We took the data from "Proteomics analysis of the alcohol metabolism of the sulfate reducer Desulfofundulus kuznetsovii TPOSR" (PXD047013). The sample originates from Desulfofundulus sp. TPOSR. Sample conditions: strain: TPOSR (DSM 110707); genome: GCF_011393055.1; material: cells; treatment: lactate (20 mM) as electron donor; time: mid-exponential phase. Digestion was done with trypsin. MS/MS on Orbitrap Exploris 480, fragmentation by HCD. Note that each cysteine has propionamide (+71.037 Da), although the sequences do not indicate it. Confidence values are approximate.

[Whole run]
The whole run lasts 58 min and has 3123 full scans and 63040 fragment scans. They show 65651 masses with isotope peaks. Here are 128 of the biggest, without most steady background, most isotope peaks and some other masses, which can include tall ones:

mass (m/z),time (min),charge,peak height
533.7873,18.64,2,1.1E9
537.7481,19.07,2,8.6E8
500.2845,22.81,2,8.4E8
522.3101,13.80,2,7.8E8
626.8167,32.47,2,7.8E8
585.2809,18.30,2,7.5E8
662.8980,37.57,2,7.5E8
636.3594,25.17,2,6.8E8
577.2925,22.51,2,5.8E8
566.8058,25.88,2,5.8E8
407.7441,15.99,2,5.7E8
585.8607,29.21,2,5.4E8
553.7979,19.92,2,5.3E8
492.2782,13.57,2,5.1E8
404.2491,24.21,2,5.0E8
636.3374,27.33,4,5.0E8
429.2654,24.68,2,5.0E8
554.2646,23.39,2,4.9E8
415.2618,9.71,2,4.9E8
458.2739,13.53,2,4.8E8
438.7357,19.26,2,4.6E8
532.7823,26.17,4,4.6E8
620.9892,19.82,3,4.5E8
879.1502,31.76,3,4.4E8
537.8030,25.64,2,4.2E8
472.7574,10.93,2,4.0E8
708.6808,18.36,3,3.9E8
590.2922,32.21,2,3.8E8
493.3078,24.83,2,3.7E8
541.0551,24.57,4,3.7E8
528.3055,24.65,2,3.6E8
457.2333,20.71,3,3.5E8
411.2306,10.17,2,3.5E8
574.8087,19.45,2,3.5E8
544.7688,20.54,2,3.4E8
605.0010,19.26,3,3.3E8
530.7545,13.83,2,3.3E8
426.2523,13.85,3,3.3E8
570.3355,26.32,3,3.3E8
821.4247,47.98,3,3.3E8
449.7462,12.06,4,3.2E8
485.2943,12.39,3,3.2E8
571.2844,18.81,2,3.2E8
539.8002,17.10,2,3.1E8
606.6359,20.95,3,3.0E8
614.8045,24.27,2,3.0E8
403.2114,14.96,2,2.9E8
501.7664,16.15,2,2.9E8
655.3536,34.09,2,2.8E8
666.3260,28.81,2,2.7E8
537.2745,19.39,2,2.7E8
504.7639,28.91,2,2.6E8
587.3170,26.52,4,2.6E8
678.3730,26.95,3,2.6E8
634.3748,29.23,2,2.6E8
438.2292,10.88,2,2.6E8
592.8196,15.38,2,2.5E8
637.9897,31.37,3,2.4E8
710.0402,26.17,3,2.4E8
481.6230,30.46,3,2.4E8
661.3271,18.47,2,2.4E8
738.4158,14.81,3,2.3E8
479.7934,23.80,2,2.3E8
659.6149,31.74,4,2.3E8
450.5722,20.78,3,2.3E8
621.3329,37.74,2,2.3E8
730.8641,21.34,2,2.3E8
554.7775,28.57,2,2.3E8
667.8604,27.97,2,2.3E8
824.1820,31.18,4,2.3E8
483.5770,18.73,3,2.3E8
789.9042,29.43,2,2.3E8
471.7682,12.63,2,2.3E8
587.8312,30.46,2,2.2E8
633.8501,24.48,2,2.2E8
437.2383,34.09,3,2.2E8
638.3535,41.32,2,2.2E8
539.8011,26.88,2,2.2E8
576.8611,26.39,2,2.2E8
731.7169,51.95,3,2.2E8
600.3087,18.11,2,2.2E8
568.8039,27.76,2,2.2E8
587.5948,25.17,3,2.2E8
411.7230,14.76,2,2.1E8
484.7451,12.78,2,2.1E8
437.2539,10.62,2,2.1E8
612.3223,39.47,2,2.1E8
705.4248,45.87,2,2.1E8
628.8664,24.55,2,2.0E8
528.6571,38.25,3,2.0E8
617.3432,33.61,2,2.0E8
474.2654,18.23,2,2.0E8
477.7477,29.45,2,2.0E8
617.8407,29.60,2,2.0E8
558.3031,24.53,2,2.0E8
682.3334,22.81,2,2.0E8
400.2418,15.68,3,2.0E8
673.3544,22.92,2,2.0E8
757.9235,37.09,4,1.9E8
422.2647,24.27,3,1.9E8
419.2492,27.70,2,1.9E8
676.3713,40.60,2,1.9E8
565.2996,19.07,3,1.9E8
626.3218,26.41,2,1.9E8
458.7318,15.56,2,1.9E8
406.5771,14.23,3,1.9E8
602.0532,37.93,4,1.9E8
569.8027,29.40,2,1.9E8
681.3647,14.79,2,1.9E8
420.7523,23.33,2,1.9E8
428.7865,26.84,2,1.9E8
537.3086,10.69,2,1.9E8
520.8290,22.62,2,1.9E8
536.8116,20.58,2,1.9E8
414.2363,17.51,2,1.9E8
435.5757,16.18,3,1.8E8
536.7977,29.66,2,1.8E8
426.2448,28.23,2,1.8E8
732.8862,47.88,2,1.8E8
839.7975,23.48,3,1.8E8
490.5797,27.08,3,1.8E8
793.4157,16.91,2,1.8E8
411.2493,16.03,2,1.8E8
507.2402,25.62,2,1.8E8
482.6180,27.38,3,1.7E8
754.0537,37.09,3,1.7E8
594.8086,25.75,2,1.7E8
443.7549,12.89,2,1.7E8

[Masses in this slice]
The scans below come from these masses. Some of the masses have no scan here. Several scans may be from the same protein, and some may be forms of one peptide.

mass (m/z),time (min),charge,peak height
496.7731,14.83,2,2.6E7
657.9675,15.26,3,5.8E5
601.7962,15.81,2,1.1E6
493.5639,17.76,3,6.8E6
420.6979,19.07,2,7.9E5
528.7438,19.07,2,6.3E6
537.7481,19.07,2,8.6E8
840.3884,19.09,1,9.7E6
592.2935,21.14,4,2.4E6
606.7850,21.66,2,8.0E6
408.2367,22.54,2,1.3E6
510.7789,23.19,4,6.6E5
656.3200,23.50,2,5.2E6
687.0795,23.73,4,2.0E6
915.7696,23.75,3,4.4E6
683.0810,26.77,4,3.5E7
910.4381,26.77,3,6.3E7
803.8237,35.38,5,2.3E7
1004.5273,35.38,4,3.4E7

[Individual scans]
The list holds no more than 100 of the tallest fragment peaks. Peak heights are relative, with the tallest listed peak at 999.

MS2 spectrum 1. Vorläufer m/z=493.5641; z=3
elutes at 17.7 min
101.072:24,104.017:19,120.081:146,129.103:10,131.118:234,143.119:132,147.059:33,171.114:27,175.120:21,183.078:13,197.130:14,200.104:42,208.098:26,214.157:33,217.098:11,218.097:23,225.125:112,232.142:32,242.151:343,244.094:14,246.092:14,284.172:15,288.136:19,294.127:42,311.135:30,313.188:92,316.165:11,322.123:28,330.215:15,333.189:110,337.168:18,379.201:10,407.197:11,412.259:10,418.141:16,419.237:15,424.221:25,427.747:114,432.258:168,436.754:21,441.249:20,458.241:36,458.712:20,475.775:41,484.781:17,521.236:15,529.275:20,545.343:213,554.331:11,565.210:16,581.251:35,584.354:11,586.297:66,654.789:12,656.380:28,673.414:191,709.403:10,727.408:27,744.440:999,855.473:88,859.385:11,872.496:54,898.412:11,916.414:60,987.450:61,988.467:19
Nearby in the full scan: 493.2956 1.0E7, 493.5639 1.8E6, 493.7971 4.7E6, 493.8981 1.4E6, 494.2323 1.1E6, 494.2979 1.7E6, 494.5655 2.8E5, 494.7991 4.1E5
Likeliest peptide: GLFCAGDASGASSHK (confident, 99%)
Source protein: Adenylylsulfate reductase subunit A (SAMN02745219_03058, A0A1M6L506, Desulfofundulus thermosubterraneus)
Peaks accounted for: imm(F) at 120.081, y1-H2O at 129.103, a2 at 143.119, b2 at 171.114, y2 at 284.172, y7++ at 337.168, y4 at 458.241, y10++ at 458.712, y5 at 529.275, y12++ at 581.251, y6 at 586.297, y13++ at 654.789, y9 at 859.385, y10-H2O at 898.412, y10 at 916.414, y11 at 987.450
Looks chimeric with: LQAQLVTGR, 2+, precursor 493.30. Ions: y1 at 175.120, y2 at 232.142, b2 at 242.151, b3 at 313.188, y3 at 333.189, y4 at 432.258, b4 at 441.249, y5 at 545.343, b5 at 554.331, y7 at 744.440, y8 at 872.496

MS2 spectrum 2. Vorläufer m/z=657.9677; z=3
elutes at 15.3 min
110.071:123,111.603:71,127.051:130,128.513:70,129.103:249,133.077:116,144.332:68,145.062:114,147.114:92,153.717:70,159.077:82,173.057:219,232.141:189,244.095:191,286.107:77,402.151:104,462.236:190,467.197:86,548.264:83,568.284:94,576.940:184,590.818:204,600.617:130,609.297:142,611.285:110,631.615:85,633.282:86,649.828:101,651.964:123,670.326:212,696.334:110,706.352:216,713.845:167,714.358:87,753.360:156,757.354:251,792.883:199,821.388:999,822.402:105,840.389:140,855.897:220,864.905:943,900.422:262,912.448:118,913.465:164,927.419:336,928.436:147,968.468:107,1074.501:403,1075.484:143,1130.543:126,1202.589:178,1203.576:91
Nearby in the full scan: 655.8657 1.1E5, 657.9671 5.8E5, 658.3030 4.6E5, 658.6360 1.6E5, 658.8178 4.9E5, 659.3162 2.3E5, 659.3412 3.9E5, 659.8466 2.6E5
Likeliest peptide: GDASGASSHKFSSGSFTEGR (confident, 99%)
Source protein: Adenylylsulfate reductase subunit A (SAMN02745219_03058, A0A1M6L506, Desulfofundulus thermosubterraneus)
Peaks accounted for: imm(H) at 110.071, a2 at 145.062, int AS at 159.077, b2 at 173.057, y2 at 232.141, b3 at 244.095, y4 at 462.236, y17+++ at 576.940, y18+++ at 600.617, y5 at 609.297, prec-H2O+++ at 651.964, y12++ at 670.326, y6 at 696.334, y13++ at 713.845, y7 at 753.360, y14++ at 757.354, y15++ at 792.883, y16++ at 821.388, y8 at 840.389, y17-H2O++ at 855.897, y17++ at 864.905, y18++ at 900.422, y9 at 927.419, y10 at 1074.501, y11 at 1202.589

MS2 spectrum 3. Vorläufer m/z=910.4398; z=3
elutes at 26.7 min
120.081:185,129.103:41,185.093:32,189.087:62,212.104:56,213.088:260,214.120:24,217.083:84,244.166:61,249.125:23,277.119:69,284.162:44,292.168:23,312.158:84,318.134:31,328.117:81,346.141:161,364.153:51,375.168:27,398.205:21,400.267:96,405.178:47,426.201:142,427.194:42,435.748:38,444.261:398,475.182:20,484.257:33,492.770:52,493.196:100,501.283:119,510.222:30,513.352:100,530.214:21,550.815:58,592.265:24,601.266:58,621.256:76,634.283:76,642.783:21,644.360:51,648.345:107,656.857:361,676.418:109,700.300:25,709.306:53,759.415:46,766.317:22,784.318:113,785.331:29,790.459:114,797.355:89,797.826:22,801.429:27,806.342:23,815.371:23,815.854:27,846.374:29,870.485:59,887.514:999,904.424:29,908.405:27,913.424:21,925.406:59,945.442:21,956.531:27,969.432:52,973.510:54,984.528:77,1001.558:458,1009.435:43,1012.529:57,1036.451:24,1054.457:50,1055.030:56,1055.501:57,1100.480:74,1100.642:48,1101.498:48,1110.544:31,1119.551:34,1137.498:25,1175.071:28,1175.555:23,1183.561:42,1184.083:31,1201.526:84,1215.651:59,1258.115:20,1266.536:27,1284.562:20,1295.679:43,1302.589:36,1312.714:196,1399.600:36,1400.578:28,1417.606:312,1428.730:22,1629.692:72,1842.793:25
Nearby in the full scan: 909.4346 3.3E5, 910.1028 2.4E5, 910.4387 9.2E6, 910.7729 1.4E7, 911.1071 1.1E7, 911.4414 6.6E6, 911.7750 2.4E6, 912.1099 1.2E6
Likeliest peptide: DTFEQYKGMTTDPDVNPNYIRPK (confident, 99%)
Source protein: Adenylylsulfate reductase subunit A (SAMN02745219_03058, A0A1M6L506, Desulfofundulus thermosubterraneus)
Peaks accounted for: imm(F) at 120.081, y1-H2O at 129.103, int DP-CO at 185.093, a2 at 189.087, int NP at 212.104, int DP at 213.088, int VN at 214.120, b2 at 217.083, y2 at 244.166, int TF at 249.125, int FE at 277.119, int YK at 292.168, int PDV at 312.158, int TTD at 318.134, int DPD at 328.117, b3-H2O at 346.141, b3 at 364.153, int PNY at 375.168, y3 at 400.267, int FEQ at 405.178, int PDVN at 426.201, y7-NH3++ at 435.748, y7++ at 444.261, b4-H2O at 475.182, y8-NH3++ at 492.770, b4 at 493.196, y8++ at 501.283, y4 at 513.352, y9++ at 550.815, b10-H2O++ at 592.265, b10++ at 601.266, b5 at 621.256, b11-H2O++ at 642.783, y11-NH3++ at 648.345, y11++ at 656.857, y5 at 676.418, b12-H2O++ at 700.300, b12++ at 709.306, b6-H2O at 766.317, b6 at 784.318, y6 at 790.459, b14-H2O++ at 806.342, y7-NH3 at 870.485, y7 at 887.514, prec-H2O+++ at 904.424, b8 at 969.432, y17++ at 973.510, y8-NH3 at 984.528, y8 at 1001.558, y18++ at 1055.030, b9 at 1100.480, y9 at 1100.642, y19-NH3++ at 1110.544, y20-NH3++ at 1175.071, b10 at 1201.526, y10 at 1215.651, b11-H2O at 1284.562, y11-NH3 at 1295.679, b11 at 1302.589, y11 at 1312.714, b12-H2O at 1399.600, b12-NH3 at 1400.578, b12 at 1417.606, b14 at 1629.692, b16 at 1842.793

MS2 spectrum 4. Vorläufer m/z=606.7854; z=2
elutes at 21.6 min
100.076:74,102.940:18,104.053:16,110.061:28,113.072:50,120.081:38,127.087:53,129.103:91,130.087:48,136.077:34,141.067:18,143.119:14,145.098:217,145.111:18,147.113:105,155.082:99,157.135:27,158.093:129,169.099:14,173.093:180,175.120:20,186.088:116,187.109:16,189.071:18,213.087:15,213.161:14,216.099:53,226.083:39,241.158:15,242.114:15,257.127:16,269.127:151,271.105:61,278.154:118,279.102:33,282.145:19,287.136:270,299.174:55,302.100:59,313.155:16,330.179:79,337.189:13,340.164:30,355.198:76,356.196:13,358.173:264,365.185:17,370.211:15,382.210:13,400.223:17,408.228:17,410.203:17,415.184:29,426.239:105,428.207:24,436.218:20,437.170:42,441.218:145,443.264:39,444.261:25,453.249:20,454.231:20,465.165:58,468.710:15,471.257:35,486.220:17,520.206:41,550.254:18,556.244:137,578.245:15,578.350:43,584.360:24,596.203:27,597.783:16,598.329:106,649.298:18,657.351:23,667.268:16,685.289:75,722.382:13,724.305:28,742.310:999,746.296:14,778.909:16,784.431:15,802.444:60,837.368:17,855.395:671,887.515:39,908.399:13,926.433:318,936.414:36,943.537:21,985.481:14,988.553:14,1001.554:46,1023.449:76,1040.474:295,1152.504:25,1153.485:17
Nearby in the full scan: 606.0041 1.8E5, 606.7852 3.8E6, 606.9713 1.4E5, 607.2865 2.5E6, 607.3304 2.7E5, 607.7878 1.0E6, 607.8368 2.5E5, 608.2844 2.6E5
Likeliest peptide: ATNALGEDYMK (confident, 99%)
Source protein: Adenylylsulfate reductase subunit A (SAMN02745219_03058, A0A1M6L506, Desulfofundulus thermosubterraneus)
Peaks accounted for: imm(M) at 104.053, y1-H2O at 129.103, y1-NH3 at 130.087, imm(Y) at 136.077, a2 at 145.098, y1 at 147.113, b2-H2O at 155.082, int NA-CO at 158.093, b2 at 173.093, int NA at 186.088, int TN at 216.099, b3-H2O at 269.127, y2 at 278.154, b3 at 287.136, int NAL at 299.174, int GED at 302.100, a4 at 330.179, b4-H2O at 340.164, int NALG at 356.196, b4 at 358.173, int TNAL at 400.223, int LGED at 415.184, y3 at 441.218, a5 at 443.264, b5-H2O at 453.249, b5-NH3 at 454.231, int GEDY at 465.165, b5 at 471.257, y4 at 556.244, prec-H2O++ at 597.783, y5 at 685.289, y6-H2O at 724.305, y6 at 742.310, y7 at 855.395, y8 at 926.433, y9-NH3 at 1023.449, y9 at 1040.474

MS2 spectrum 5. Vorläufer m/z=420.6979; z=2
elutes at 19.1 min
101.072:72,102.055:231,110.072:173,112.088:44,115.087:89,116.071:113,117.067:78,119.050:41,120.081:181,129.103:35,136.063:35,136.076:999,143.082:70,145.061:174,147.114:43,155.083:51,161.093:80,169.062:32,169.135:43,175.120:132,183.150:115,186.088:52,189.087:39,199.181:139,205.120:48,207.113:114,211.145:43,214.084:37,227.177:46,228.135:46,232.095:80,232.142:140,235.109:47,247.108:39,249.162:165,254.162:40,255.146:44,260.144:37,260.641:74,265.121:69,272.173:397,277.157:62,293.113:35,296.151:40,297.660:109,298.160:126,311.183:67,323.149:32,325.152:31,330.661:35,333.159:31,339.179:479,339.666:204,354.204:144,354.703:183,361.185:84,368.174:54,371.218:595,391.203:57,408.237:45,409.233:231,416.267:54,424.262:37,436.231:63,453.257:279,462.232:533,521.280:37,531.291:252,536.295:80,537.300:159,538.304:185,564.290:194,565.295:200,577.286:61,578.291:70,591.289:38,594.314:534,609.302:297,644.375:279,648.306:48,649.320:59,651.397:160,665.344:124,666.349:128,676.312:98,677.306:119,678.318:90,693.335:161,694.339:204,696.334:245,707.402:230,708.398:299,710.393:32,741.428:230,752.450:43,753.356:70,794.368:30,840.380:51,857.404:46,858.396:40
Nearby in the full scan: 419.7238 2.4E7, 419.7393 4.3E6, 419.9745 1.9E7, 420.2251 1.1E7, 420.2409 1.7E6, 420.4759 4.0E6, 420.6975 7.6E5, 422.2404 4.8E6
Compared with scan 2, the neutral mass is about 1131.50 Da lighter. Recurring here: scan 2's y2, y4, y5, y6 and y7.
Likeliest peptide: SGSFTEGR (confident, 99%)
Source protein: Adenylylsulfate reductase subunit A (SAMN02745219_03058, A0A1M6L506, Desulfofundulus thermosubterraneus)
Peaks accounted for: imm(E) at 102.055, imm(R-NH3) at 112.088, a2 at 117.067, imm(F) at 120.081, b2 at 145.061, y1 at 175.120, b3-H2O at 214.084, b3 at 232.095, y2 at 232.142, y5-H2O++ at 296.151, y6-H2O++ at 339.666, y3 at 361.185, y7-H2O++ at 368.174, y4 at 462.232, y5-H2O at 591.289, y5 at 609.302, y6-H2O at 678.318, y6 at 696.334, y7 at 753.356

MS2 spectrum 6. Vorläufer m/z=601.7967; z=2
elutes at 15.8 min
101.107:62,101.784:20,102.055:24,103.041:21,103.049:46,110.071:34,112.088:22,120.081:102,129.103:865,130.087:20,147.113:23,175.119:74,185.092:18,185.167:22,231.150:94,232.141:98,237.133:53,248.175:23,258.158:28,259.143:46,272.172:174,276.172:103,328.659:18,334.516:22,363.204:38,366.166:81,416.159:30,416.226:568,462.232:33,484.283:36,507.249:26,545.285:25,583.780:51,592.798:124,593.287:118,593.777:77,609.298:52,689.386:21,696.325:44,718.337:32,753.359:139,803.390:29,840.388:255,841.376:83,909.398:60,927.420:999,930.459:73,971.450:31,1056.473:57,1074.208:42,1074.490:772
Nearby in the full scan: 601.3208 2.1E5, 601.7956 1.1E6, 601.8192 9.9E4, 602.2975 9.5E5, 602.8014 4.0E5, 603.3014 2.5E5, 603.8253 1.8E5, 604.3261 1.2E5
Compared with scan 5, the neutral mass is about 362.20 Da heavier. Shared peaks include scan 5's y1, y2, y4, y5 and y7.
Likeliest peptide: KFSSGSFTEGR (confident, 99%)
Source protein: Adenylylsulfate reductase subunit A (SAMN02745219_03058, A0A1M6L506, Desulfofundulus thermosubterraneus)
Peaks accounted for: a1 at 101.107, imm(E) at 102.055, imm(R-NH3) at 112.088, imm(F) at 120.081, y1 at 175.119, y2 at 232.141, a2 at 248.175, b2-H2O at 258.158, b2-NH3 at 259.143, b2 at 276.172, b3 at 363.204, y4 at 462.232, prec-NH3++ at 593.287, y5 at 609.298, y7 at 753.359, y8 at 840.388, y9 at 927.420, b9 at 971.450, y10-H2O at 1056.473, y10 at 1074.490

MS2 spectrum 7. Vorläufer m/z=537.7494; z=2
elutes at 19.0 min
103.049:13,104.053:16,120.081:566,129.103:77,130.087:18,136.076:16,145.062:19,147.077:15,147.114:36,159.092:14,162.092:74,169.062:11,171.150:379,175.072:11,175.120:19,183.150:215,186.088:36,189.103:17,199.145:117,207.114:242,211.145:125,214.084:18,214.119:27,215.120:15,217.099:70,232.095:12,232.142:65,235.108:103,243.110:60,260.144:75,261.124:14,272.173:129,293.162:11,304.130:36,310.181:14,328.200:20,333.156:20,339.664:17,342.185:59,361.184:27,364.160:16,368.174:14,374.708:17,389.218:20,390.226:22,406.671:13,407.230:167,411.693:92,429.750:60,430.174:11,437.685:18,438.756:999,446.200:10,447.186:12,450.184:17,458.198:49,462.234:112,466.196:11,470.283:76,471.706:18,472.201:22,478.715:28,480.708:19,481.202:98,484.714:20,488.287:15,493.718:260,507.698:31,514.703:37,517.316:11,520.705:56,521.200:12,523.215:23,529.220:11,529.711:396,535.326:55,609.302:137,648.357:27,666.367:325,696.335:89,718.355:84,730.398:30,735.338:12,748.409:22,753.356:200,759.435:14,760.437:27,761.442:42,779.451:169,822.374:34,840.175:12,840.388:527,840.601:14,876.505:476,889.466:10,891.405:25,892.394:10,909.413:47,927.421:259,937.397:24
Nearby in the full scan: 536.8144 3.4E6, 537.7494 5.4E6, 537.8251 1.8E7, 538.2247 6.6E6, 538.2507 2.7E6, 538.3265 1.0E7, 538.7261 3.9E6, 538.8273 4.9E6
Compared with scan 6, this peptide measures about 128.09 Da lighter. The peaks in common include that scan's y1, y2, y4, y5, y7, y8 and y9. Shifted by that mass: that scan's b3 to 235.108 (b2 here).
Likeliest peptide: FSSGSFTEGR (confident, 99%)
Source protein: Adenylylsulfate reductase subunit A (SAMN02745219_03058, A0A1M6L506, Desulfofundulus thermosubterraneus)
Peaks accounted for: imm(F) at 120.081, y1 at 175.120, a2 at 207.114, int SSG-H2O at 214.084, b2-H2O at 217.099, int SSG at 232.095, y2 at 232.142, b2 at 235.108, b3-H2O at 304.130, y6-H2O++ at 339.664, y3 at 361.184, y7-H2O++ at 368.174, y8-H2O++ at 411.693, y4 at 462.234, b5 at 466.196, y5 at 609.302, y6 at 696.335, y7-H2O at 735.338, y7 at 753.356, y8-H2O at 822.374, y8 at 840.388, y9-H2O at 909.413, y9 at 927.421

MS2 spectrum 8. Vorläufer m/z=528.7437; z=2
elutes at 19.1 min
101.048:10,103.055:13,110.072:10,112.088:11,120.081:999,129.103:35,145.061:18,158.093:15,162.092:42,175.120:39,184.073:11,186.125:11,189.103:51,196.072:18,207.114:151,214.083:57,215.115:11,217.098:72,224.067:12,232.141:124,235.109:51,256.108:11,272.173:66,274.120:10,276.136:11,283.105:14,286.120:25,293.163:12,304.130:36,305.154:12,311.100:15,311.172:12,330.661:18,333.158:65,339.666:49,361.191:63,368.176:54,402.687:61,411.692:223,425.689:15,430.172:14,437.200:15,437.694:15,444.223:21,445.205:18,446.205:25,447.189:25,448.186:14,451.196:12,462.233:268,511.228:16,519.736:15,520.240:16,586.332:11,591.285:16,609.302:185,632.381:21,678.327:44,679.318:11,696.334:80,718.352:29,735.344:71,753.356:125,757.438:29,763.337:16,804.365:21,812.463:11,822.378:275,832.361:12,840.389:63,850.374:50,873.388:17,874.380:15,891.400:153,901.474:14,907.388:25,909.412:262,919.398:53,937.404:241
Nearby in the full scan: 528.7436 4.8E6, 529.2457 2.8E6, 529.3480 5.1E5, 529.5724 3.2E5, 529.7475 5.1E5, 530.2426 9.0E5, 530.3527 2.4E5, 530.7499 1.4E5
Likeliest peptide: not identified

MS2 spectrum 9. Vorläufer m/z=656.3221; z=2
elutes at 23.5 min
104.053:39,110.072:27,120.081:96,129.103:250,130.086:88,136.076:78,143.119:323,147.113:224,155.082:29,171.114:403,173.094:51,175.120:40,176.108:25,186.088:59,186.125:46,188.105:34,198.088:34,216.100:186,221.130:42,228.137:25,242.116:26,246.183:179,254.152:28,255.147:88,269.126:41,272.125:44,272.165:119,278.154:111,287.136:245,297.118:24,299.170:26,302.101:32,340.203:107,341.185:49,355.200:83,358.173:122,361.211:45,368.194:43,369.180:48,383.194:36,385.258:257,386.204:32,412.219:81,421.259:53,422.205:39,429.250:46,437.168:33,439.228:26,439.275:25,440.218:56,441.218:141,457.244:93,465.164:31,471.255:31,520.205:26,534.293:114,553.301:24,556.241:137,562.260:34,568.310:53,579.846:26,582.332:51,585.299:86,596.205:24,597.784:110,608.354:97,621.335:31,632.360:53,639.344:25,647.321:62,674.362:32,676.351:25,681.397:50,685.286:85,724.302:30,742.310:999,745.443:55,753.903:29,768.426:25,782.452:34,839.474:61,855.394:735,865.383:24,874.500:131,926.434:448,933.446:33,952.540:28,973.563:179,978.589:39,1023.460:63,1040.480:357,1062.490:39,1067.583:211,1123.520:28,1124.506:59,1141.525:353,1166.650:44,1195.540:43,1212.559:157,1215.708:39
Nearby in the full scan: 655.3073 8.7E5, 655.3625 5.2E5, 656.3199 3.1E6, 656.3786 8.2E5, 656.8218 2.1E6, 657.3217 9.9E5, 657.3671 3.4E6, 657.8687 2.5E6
Relative to scan 4, the neutral mass is about 99.07 Da heavier. Recurring here: that scan's y2, y3, y4, y5, y6, y7, y8 and y9. Moved by the same mass: scan 4's b2 to 272.165 (b3 here), b3 to 386.204 (b4 here), b4 to 457.244 (b5 here).
Likeliest peptide: VATNALGEDYMK (confident, 99%)
Source protein: Adenylylsulfate reductase subunit A (SAMN02745219_03058, A0A1M6L506, Desulfofundulus thermosubterraneus)
Peaks accounted for: imm(M) at 104.053, y1-H2O at 129.103, y1-NH3 at 130.086, imm(Y) at 136.076, a2 at 143.119, y1 at 147.113, int AT-H2O at 155.082, b2 at 171.114, int AT at 173.094, int NA at 186.088, int TN-CO at 188.105, int TN-H2O at 198.088, int TN at 216.100, b3-H2O at 254.152, int ATN-H2O at 269.126, b3 at 272.165, y2 at 278.154, int ATN at 287.136, int NAL at 299.170, int GED at 302.101, int ATNA at 358.173, b4-H2O at 368.194, b4-NH3 at 369.180, b4 at 386.204, a5 at 429.250, b5-H2O at 439.228, b5-NH3 at 440.218, y3 at 441.218, b5 at 457.244, int GEDY at 465.164, b6-NH3 at 553.301, y4 at 556.241, y10-H2O++ at 562.260, y11-H2O++ at 597.784, y5 at 685.286, y6-H2O at 724.302, y6 at 742.310, y7 at 855.394, y8 at 926.434, y9 at 1040.480, y10-H2O at 1123.520, y10-NH3 at 1124.506, y10 at 1141.525, y11-NH3 at 1195.540, y11 at 1212.559

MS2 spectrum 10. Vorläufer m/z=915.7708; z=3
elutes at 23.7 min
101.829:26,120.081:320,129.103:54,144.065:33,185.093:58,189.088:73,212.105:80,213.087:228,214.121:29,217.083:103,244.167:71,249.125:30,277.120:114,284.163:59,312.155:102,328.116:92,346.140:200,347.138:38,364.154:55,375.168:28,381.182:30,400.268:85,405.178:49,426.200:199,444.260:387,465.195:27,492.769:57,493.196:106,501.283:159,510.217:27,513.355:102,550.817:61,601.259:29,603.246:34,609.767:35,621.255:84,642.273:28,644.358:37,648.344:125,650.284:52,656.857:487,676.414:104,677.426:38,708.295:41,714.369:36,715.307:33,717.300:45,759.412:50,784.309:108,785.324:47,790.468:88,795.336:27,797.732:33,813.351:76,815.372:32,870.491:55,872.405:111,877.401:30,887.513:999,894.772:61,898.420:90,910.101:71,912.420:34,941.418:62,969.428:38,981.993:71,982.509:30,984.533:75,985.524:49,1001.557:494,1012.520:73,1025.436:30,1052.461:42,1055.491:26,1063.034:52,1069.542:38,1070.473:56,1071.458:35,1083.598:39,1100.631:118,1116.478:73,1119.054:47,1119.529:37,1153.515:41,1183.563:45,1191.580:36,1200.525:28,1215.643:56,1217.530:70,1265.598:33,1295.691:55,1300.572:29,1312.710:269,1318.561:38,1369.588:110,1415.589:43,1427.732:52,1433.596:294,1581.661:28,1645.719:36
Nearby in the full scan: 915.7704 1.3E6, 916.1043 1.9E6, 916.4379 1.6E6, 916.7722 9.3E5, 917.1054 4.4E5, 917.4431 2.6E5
Relative to scan 3, this peptide measures about 15.99 Da heavier. Shared peaks include scan 3's y7++, y8, y8++, y9, y9++, y10, y11 and y11++. Moved by the same mass, divided by the ion's charge: that scan's b9 to 1116.478, b10 to 1217.530, b11 to 1318.561, b12 to 1433.596, b12++ to 717.300.
Likeliest peptide: DTFEQYKGM(+15.99)TTDPDVNPNYIRPK (confident, 99%)
Source protein: Adenylylsulfate reductase subunit A (SAMN02745219_03058, A0A1M6L506, Desulfofundulus thermosubterraneus)
Peaks accounted for: imm(F) at 120.081, y1-H2O at 129.103, int DP-CO at 185.093, a2 at 189.088, int NP at 212.105, int DP at 213.087, int VN at 214.121, b2 at 217.083, y2 at 244.167, int TF at 249.125, int FE at 277.120, int PDV at 312.155, int DPD at 328.116, b3-H2O at 346.140, b3 at 364.154, int PNY at 375.168, y3 at 400.268, int FEQ at 405.178, int PDVN at 426.200, y7++ at 444.260, y8-NH3++ at 492.769, b4 at 493.196, y8++ at 501.283, y4 at 513.355, y9++ at 550.817, b5-H2O at 603.246, b5 at 621.255, int PNYIR at 644.358, y11-NH3++ at 648.344, y11++ at 656.857, y5 at 676.414, b12-H2O++ at 708.295, y12++ at 714.369, b12++ at 717.300, b6 at 784.309, y6 at 790.468, y7-NH3 at 870.491, y7 at 887.513, prec-NH3+++ at 910.101, b7 at 912.420, b8 at 969.428, y8-NH3 at 984.533, y8 at 1001.557, y18++ at 1063.034, y9-NH3 at 1083.598, y9 at 1100.631, b9 at 1116.478, b10-CH4SO at 1153.515, y20++ at 1191.580, y10 at 1215.643, b10 at 1217.530, y11-NH3 at 1295.691, b11-H2O at 1300.572, y11 at 1312.710, b11 at 1318.561, b12-H2O at 1415.589, y12 at 1427.732, b12 at 1433.596

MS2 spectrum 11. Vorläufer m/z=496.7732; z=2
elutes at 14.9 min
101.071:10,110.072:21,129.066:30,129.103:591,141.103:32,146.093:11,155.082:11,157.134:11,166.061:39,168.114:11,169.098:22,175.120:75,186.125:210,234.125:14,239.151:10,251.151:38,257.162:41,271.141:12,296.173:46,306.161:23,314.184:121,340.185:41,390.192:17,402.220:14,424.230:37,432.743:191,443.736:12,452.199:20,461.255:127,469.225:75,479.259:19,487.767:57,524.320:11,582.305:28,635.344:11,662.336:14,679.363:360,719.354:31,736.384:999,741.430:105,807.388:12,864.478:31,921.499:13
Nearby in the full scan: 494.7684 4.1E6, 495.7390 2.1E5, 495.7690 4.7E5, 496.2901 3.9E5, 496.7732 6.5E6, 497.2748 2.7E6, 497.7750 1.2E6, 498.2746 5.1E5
Likeliest peptide: AGKGPIYMR (confident, 99%)
Source protein: Adenylylsulfate reductase subunit A (SAMN02745219_03058, A0A1M6L506, Desulfofundulus thermosubterraneus)
Peaks accounted for: a2 at 101.071, b2 at 129.066, int GP at 155.082, y1 at 175.120, int GK at 186.125, b3-H2O at 239.151, b3 at 257.162, b4-H2O at 296.173, y2 at 306.161, b4 at 314.184, y5++ at 340.185, y7-NH3++ at 424.230, y7++ at 432.743, y3-NH3 at 452.199, y8++ at 461.255, y3 at 469.225, prec-H2O++ at 487.767, b6 at 524.320, y4 at 582.305, y5-NH3 at 662.336, y5 at 679.363, y6-NH3 at 719.354, y6 at 736.384, y7 at 864.478, y8 at 921.499

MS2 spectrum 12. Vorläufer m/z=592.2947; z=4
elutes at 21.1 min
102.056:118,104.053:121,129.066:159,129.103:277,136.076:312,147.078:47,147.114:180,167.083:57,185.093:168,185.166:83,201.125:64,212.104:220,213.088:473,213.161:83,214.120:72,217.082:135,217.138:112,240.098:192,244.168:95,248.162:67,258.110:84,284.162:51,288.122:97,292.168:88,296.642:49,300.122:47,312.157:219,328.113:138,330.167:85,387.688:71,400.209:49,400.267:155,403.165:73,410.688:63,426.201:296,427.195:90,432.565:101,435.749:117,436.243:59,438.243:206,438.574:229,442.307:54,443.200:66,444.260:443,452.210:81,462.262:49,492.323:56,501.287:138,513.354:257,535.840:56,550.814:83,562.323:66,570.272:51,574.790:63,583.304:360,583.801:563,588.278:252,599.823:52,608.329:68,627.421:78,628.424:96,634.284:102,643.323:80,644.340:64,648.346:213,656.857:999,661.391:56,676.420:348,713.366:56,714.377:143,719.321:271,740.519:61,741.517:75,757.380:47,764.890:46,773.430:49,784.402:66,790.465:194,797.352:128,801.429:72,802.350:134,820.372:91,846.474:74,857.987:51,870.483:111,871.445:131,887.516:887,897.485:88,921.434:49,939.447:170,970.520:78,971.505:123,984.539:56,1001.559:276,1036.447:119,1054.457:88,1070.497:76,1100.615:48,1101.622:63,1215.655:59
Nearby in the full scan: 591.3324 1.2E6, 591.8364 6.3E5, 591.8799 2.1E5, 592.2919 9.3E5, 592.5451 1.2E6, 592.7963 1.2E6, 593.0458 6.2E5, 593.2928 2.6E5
Relative to scan 3, the neutral mass is about 363.15 Da lighter. The peaks in common include scan 3's y6, y7, y7++, y8, y8++, y9++, y10 and y11++. Shifted by that mass: scan 3's b5 to 258.110 (b2 here), b11 to 939.447 (b8 here), b12 to 1054.457 (b9 here).
Likeliest peptide: EQYKGMTTDPDVNPNYIRPK (confident, 99%)
Source protein: Adenylylsulfate reductase subunit A (SAMN02745219_03058, A0A1M6L506, Desulfofundulus thermosubterraneus)
Peaks accounted for: a1 at 102.056, imm(M) at 104.053, y1-H2O at 129.103, imm(Y) at 136.076, y1 at 147.114, int DP-CO at 185.093, int NP at 212.104, int DP at 213.088, int VN at 214.120, int TD at 217.082, b2-H2O at 240.098, y2 at 244.168, b2 at 258.110, int YK at 292.168, int PDV at 312.157, int DPD at 328.113, y3 at 400.267, b3-H2O at 403.165, b7-H2O++ at 410.688, int PDVN at 426.201, y7-NH3++ at 435.749, y11+++ at 438.243, y11+++ isotope at 438.574, y7++ at 444.260, y8++ at 501.287, y4 at 513.354, y9++ at 550.814, b5-H2O at 588.278, y10-NH3++ at 599.823, y10++ at 608.329, y11-NH3++ at 648.346, y11++ at 656.857, y5 at 676.420, y12++ at 714.377, b6-H2O at 719.321, y13++ at 764.890, y6-NH3 at 773.430, y6 at 790.465, b7-H2O at 820.372, y7-NH3 at 870.483, y7 at 887.516, b8-H2O at 921.434, b8 at 939.447, y8-NH3 at 984.539, y8 at 1001.559, b9-H2O at 1036.447, b9 at 1054.457, y9 at 1100.615, y9 isotope at 1101.622, y10 at 1215.655

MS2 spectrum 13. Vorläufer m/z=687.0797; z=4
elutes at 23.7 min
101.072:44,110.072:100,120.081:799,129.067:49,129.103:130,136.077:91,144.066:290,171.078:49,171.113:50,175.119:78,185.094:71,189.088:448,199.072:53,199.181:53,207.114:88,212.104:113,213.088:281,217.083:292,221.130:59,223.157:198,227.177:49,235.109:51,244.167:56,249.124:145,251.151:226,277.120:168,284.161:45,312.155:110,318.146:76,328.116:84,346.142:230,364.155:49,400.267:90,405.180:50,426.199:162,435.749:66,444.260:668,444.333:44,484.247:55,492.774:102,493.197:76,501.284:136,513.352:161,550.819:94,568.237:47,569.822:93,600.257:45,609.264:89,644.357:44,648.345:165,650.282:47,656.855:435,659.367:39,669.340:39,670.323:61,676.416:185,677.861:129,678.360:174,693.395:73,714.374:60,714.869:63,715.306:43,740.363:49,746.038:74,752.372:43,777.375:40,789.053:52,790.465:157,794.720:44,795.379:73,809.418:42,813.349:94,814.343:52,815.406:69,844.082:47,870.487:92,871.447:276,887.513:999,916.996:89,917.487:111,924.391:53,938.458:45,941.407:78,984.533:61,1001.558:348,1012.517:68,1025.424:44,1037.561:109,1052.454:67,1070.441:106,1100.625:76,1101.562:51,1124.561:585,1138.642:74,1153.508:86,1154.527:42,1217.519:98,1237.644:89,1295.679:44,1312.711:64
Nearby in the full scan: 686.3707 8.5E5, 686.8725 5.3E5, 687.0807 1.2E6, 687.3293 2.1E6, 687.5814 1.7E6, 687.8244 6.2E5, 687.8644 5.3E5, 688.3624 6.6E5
Same neutral mass as scan 10, at another charge and at about the same time. Shared peaks include that scan's y7++, y8, y8++, y9, y9++, y11, y11++ and y12++.
Likeliest peptide: DTFEQYKGM(+15.99)TTDPDVNPNYIRPK (confident, 99%)
Source protein: Adenylylsulfate reductase subunit A (SAMN02745219_03058, A0A1M6L506, Desulfofundulus thermosubterraneus)
Peaks accounted for: imm(Q) at 101.072, imm(F) at 120.081, y1-H2O at 129.103, imm(Y) at 136.077, int DP-CO at 185.094, a2 at 189.088, b2-H2O at 199.072, int NP at 212.104, int DP at 213.088, b2 at 217.083, int TF-CO at 221.130, y2 at 244.167, int TF at 249.124, int FE at 277.120, int PDV at 312.155, int DPD at 328.116, b3-H2O at 346.142, b3 at 364.155, y3 at 400.267, int FEQ at 405.180, int PDVN at 426.199, y7-NH3++ at 435.749, y7++ at 444.260, y8-NH3++ at 492.774, b4 at 493.197, y8++ at 501.284, y4 at 513.352, y9++ at 550.819, b10-H2O++ at 600.257, b10++ at 609.264, int PNYIR at 644.357, y11-NH3++ at 648.345, y11++ at 656.855, y5 at 676.416, y12++ at 714.374, y12++ isotope at 714.869, y6 at 790.465, y20+++ at 794.720, b14-H2O++ at 814.343, y14++ at 815.406, y7-NH3 at 870.487, y7 at 887.513, y8-NH3 at 984.533, y8 at 1001.558, y9 at 1100.625, b10 at 1217.519, y11-NH3 at 1295.679, y11 at 1312.711

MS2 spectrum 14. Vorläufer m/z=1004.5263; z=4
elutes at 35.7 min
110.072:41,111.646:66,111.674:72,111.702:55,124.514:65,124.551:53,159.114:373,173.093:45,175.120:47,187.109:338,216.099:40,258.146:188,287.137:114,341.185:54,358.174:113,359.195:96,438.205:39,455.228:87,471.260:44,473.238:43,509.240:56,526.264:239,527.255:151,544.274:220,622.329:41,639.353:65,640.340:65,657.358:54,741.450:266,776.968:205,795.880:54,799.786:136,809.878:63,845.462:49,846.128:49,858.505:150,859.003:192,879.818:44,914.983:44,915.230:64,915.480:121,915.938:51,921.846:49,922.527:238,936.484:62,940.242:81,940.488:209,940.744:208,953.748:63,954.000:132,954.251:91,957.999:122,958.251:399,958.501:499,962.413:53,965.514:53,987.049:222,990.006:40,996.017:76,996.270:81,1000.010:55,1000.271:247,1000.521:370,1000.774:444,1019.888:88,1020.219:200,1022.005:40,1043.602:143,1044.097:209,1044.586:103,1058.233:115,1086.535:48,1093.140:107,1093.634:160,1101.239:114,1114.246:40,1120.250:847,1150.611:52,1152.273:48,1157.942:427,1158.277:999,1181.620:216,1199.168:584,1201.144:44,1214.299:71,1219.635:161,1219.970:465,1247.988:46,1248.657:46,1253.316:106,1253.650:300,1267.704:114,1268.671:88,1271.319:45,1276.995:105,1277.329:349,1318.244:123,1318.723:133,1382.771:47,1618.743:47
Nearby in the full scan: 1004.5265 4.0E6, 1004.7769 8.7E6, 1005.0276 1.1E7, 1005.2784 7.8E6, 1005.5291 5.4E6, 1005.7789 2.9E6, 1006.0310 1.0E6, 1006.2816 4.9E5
Likeliest peptide: SVATNALGEDYMKTHPDVLEQYAPYGLTK(+42.01)PIPANLR (fairly confident, 90%)
Source protein: Adenylylsulfate reductase subunit A (SAMN02745219_03058, A0A1M6L506, Desulfofundulus thermosubterraneus)
Peaks accounted for: imm(H) at 110.072, a2 at 159.114, y1 at 175.120, b2 at 187.109, b3 at 258.146, int ATN at 287.137, b4-H2O at 341.185, int ATNA at 358.174, b4 at 359.195, b5-H2O at 455.228, b5 at 473.238, b6-H2O at 526.264, b6-NH3 at 527.255, b6 at 544.274, b7-H2O at 639.353, b7-NH3 at 640.340, b7 at 657.358, y14++ at 776.968, y21+++ at 799.786, b15++ at 809.878, y22+++ at 845.462, b17++ at 915.938, y24+++ at 921.846, y16++ at 922.527, y33++++ at 940.242, y33++++ isotope at 940.488, y33++++ 2nd isotope at 940.744, y34++++ at 957.999, y34++++ isotope at 958.251, y34++++ 2nd isotope at 958.501, y25+++ at 965.514, y17++ at 987.049, prec-H2O++++ at 1000.010, prec-NH3++++ at 1000.271, prec-NH3++++ isotope at 1000.521, prec-NH3++++ 2nd isotope at 1000.774, y26+++ at 1019.888, y26+++ isotope at 1020.219, b19++ at 1022.005, y27+++ at 1058.233, b20++ at 1086.535, y28+++ at 1101.239, y29+++ at 1120.250, y20++ at 1150.611, y30+++ at 1157.942, y30+++ isotope at 1158.277, y31+++ at 1181.620, y21++ at 1199.168, y32+++ at 1219.635, y32+++ isotope at 1219.970, y33+++ at 1253.316, y33+++ isotope at 1253.650, y22++ at 1267.704, y34+++ at 1276.995, y34+++ isotope at 1277.329, b15 at 1618.743

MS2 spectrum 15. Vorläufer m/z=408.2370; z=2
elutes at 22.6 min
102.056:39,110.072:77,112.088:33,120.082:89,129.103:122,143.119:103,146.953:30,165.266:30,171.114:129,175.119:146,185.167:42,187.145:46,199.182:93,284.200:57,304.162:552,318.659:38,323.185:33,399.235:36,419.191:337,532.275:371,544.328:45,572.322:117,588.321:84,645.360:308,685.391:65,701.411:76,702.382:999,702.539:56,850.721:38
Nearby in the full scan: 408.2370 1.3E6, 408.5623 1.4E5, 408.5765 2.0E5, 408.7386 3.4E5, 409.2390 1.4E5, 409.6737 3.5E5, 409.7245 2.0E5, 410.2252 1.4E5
Likeliest peptide: LGLIDER (confident, 99%)
Source protein: Adenylylsulfate reductase subunit A (SAMN02745219_03058, A0A1M6L506, Desulfofundulus thermosubterraneus)
Peaks accounted for: imm(E) at 102.056, imm(R-NH3) at 112.088, a2 at 143.119, b2 at 171.114, y1 at 175.119, b3 at 284.200, y2 at 304.162, y5++ at 323.185, prec-H2O++ at 399.235, y3 at 419.191, y4 at 532.275, y5 at 645.360, y6 at 702.382

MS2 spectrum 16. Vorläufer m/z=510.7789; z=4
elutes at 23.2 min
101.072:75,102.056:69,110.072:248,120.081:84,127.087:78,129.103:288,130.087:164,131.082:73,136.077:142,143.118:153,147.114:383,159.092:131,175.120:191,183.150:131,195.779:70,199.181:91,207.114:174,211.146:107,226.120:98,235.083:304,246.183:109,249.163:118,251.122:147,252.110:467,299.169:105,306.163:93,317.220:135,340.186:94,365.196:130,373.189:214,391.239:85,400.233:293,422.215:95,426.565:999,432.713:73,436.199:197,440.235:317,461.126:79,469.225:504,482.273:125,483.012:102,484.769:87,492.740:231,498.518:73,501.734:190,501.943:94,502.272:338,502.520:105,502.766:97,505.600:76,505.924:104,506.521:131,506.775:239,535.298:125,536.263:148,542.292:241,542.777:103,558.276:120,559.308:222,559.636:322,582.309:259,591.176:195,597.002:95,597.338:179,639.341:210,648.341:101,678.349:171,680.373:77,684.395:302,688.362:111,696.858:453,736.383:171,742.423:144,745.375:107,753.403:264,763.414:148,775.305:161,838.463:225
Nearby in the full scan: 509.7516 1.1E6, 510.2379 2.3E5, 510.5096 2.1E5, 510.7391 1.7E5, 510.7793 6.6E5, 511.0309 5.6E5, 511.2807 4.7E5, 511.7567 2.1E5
Relative to scan 11, the neutral mass is about 1047.55 Da heavier. Recurring here: scan 11's y1, y2, y3, y4, y5++ and y6.
Likeliest peptide: NHLGLIDERAGKGPIYMR (confident, 99%)
Source protein: Adenylylsulfate reductase subunit A (SAMN02745219_03058, A0A1M6L506, Desulfofundulus thermosubterraneus)
Peaks accounted for: imm(E) at 102.056, imm(H) at 110.072, imm(Y) at 136.077, y1 at 175.120, b2-NH3 at 235.083, b2 at 252.110, y2 at 306.163, y5++ at 340.186, b3 at 365.196, b4 at 422.215, y11+++ at 426.565, y3 at 469.225, prec-NH3++++ at 506.521, prec-NH3++++ isotope at 506.775, b5 at 535.298, y15+++ at 559.308, y4 at 582.309, y16+++ at 597.002, y16+++ isotope at 597.338, y11++ at 639.341, y12++ at 696.858, y6 at 736.383, y13++ at 753.403, b7 at 763.414, y15++ at 838.463

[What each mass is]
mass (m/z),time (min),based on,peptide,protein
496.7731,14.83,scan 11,AGKGPIYMR,Adenylylsulfate reductase subunit A (A0A1M6L506)
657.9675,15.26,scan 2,GDASGASSHKFSSGSFTEGR,Adenylylsulfate reductase subunit A (A0A1M6L506)
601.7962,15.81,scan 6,KFSSGSFTEGR,Adenylylsulfate reductase subunit A (A0A1M6L506)
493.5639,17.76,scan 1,GLFCAGDASGASSHK,Adenylylsulfate reductase subunit A (A0A1M6L506)
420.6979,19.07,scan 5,SGSFTEGR,Adenylylsulfate reductase subunit A (A0A1M6L506)
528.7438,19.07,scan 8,not assigned,-
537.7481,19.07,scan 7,FSSGSFTEGR,Adenylylsulfate reductase subunit A (A0A1M6L506)
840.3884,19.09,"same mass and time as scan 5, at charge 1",SGSFTEGR,Adenylylsulfate reductase subunit A (A0A1M6L506)
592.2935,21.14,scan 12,EQYKGMTTDPDVNPNYIRPK,Adenylylsulfate reductase subunit A (A0A1M6L506)
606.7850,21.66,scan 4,ATNALGEDYMK,Adenylylsulfate reductase subunit A (A0A1M6L506)
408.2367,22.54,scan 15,LGLIDER,Adenylylsulfate reductase subunit A (A0A1M6L506)
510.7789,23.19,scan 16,NHLGLIDERAGKGPIYMR,Adenylylsulfate reductase subunit A (A0A1M6L506)
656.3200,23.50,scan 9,VATNALGEDYMK,Adenylylsulfate reductase subunit A (A0A1M6L506)
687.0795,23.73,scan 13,DTFEQYKGM(+15.99)TTDPDVNPNYIRPK,Adenylylsulfate reductase subunit A (A0A1M6L506)
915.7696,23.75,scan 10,DTFEQYKGM(+15.99)TTDPDVNPNYIRPK,Adenylylsulfate reductase subunit A (A0A1M6L506)
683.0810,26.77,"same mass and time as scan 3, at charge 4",DTFEQYKGMTTDPDVNPNYIRPK,Adenylylsulfate reductase subunit A (A0A1M6L506)
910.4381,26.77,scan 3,DTFEQYKGMTTDPDVNPNYIRPK,Adenylylsulfate reductase subunit A (A0A1M6L506)
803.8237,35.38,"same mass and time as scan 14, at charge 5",SVATNALGEDYMKTHPDVLEQYAPYGLTK(+42.01)PIPANLR,Adenylylsulfate reductase subunit A (A0A1M6L506)
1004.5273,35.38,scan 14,SVATNALGEDYMKTHPDVLEQYAPYGLTK(+42.01)PIPANLR,Adenylylsulfate reductase subunit A (A0A1M6L506)

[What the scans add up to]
- Scans 1, 2, 3, 4, 5, 6, 7, 9, 10, 11, 12, 13, 14, 15 and 16: 13 peptides of Adenylylsulfate reductase subunit A (SAMN02745219_03058, A0A1M6L506, Desulfofundulus thermosubterraneus). These scans cover residues 267-320, 420-444 and 480-502 of its 627 residues.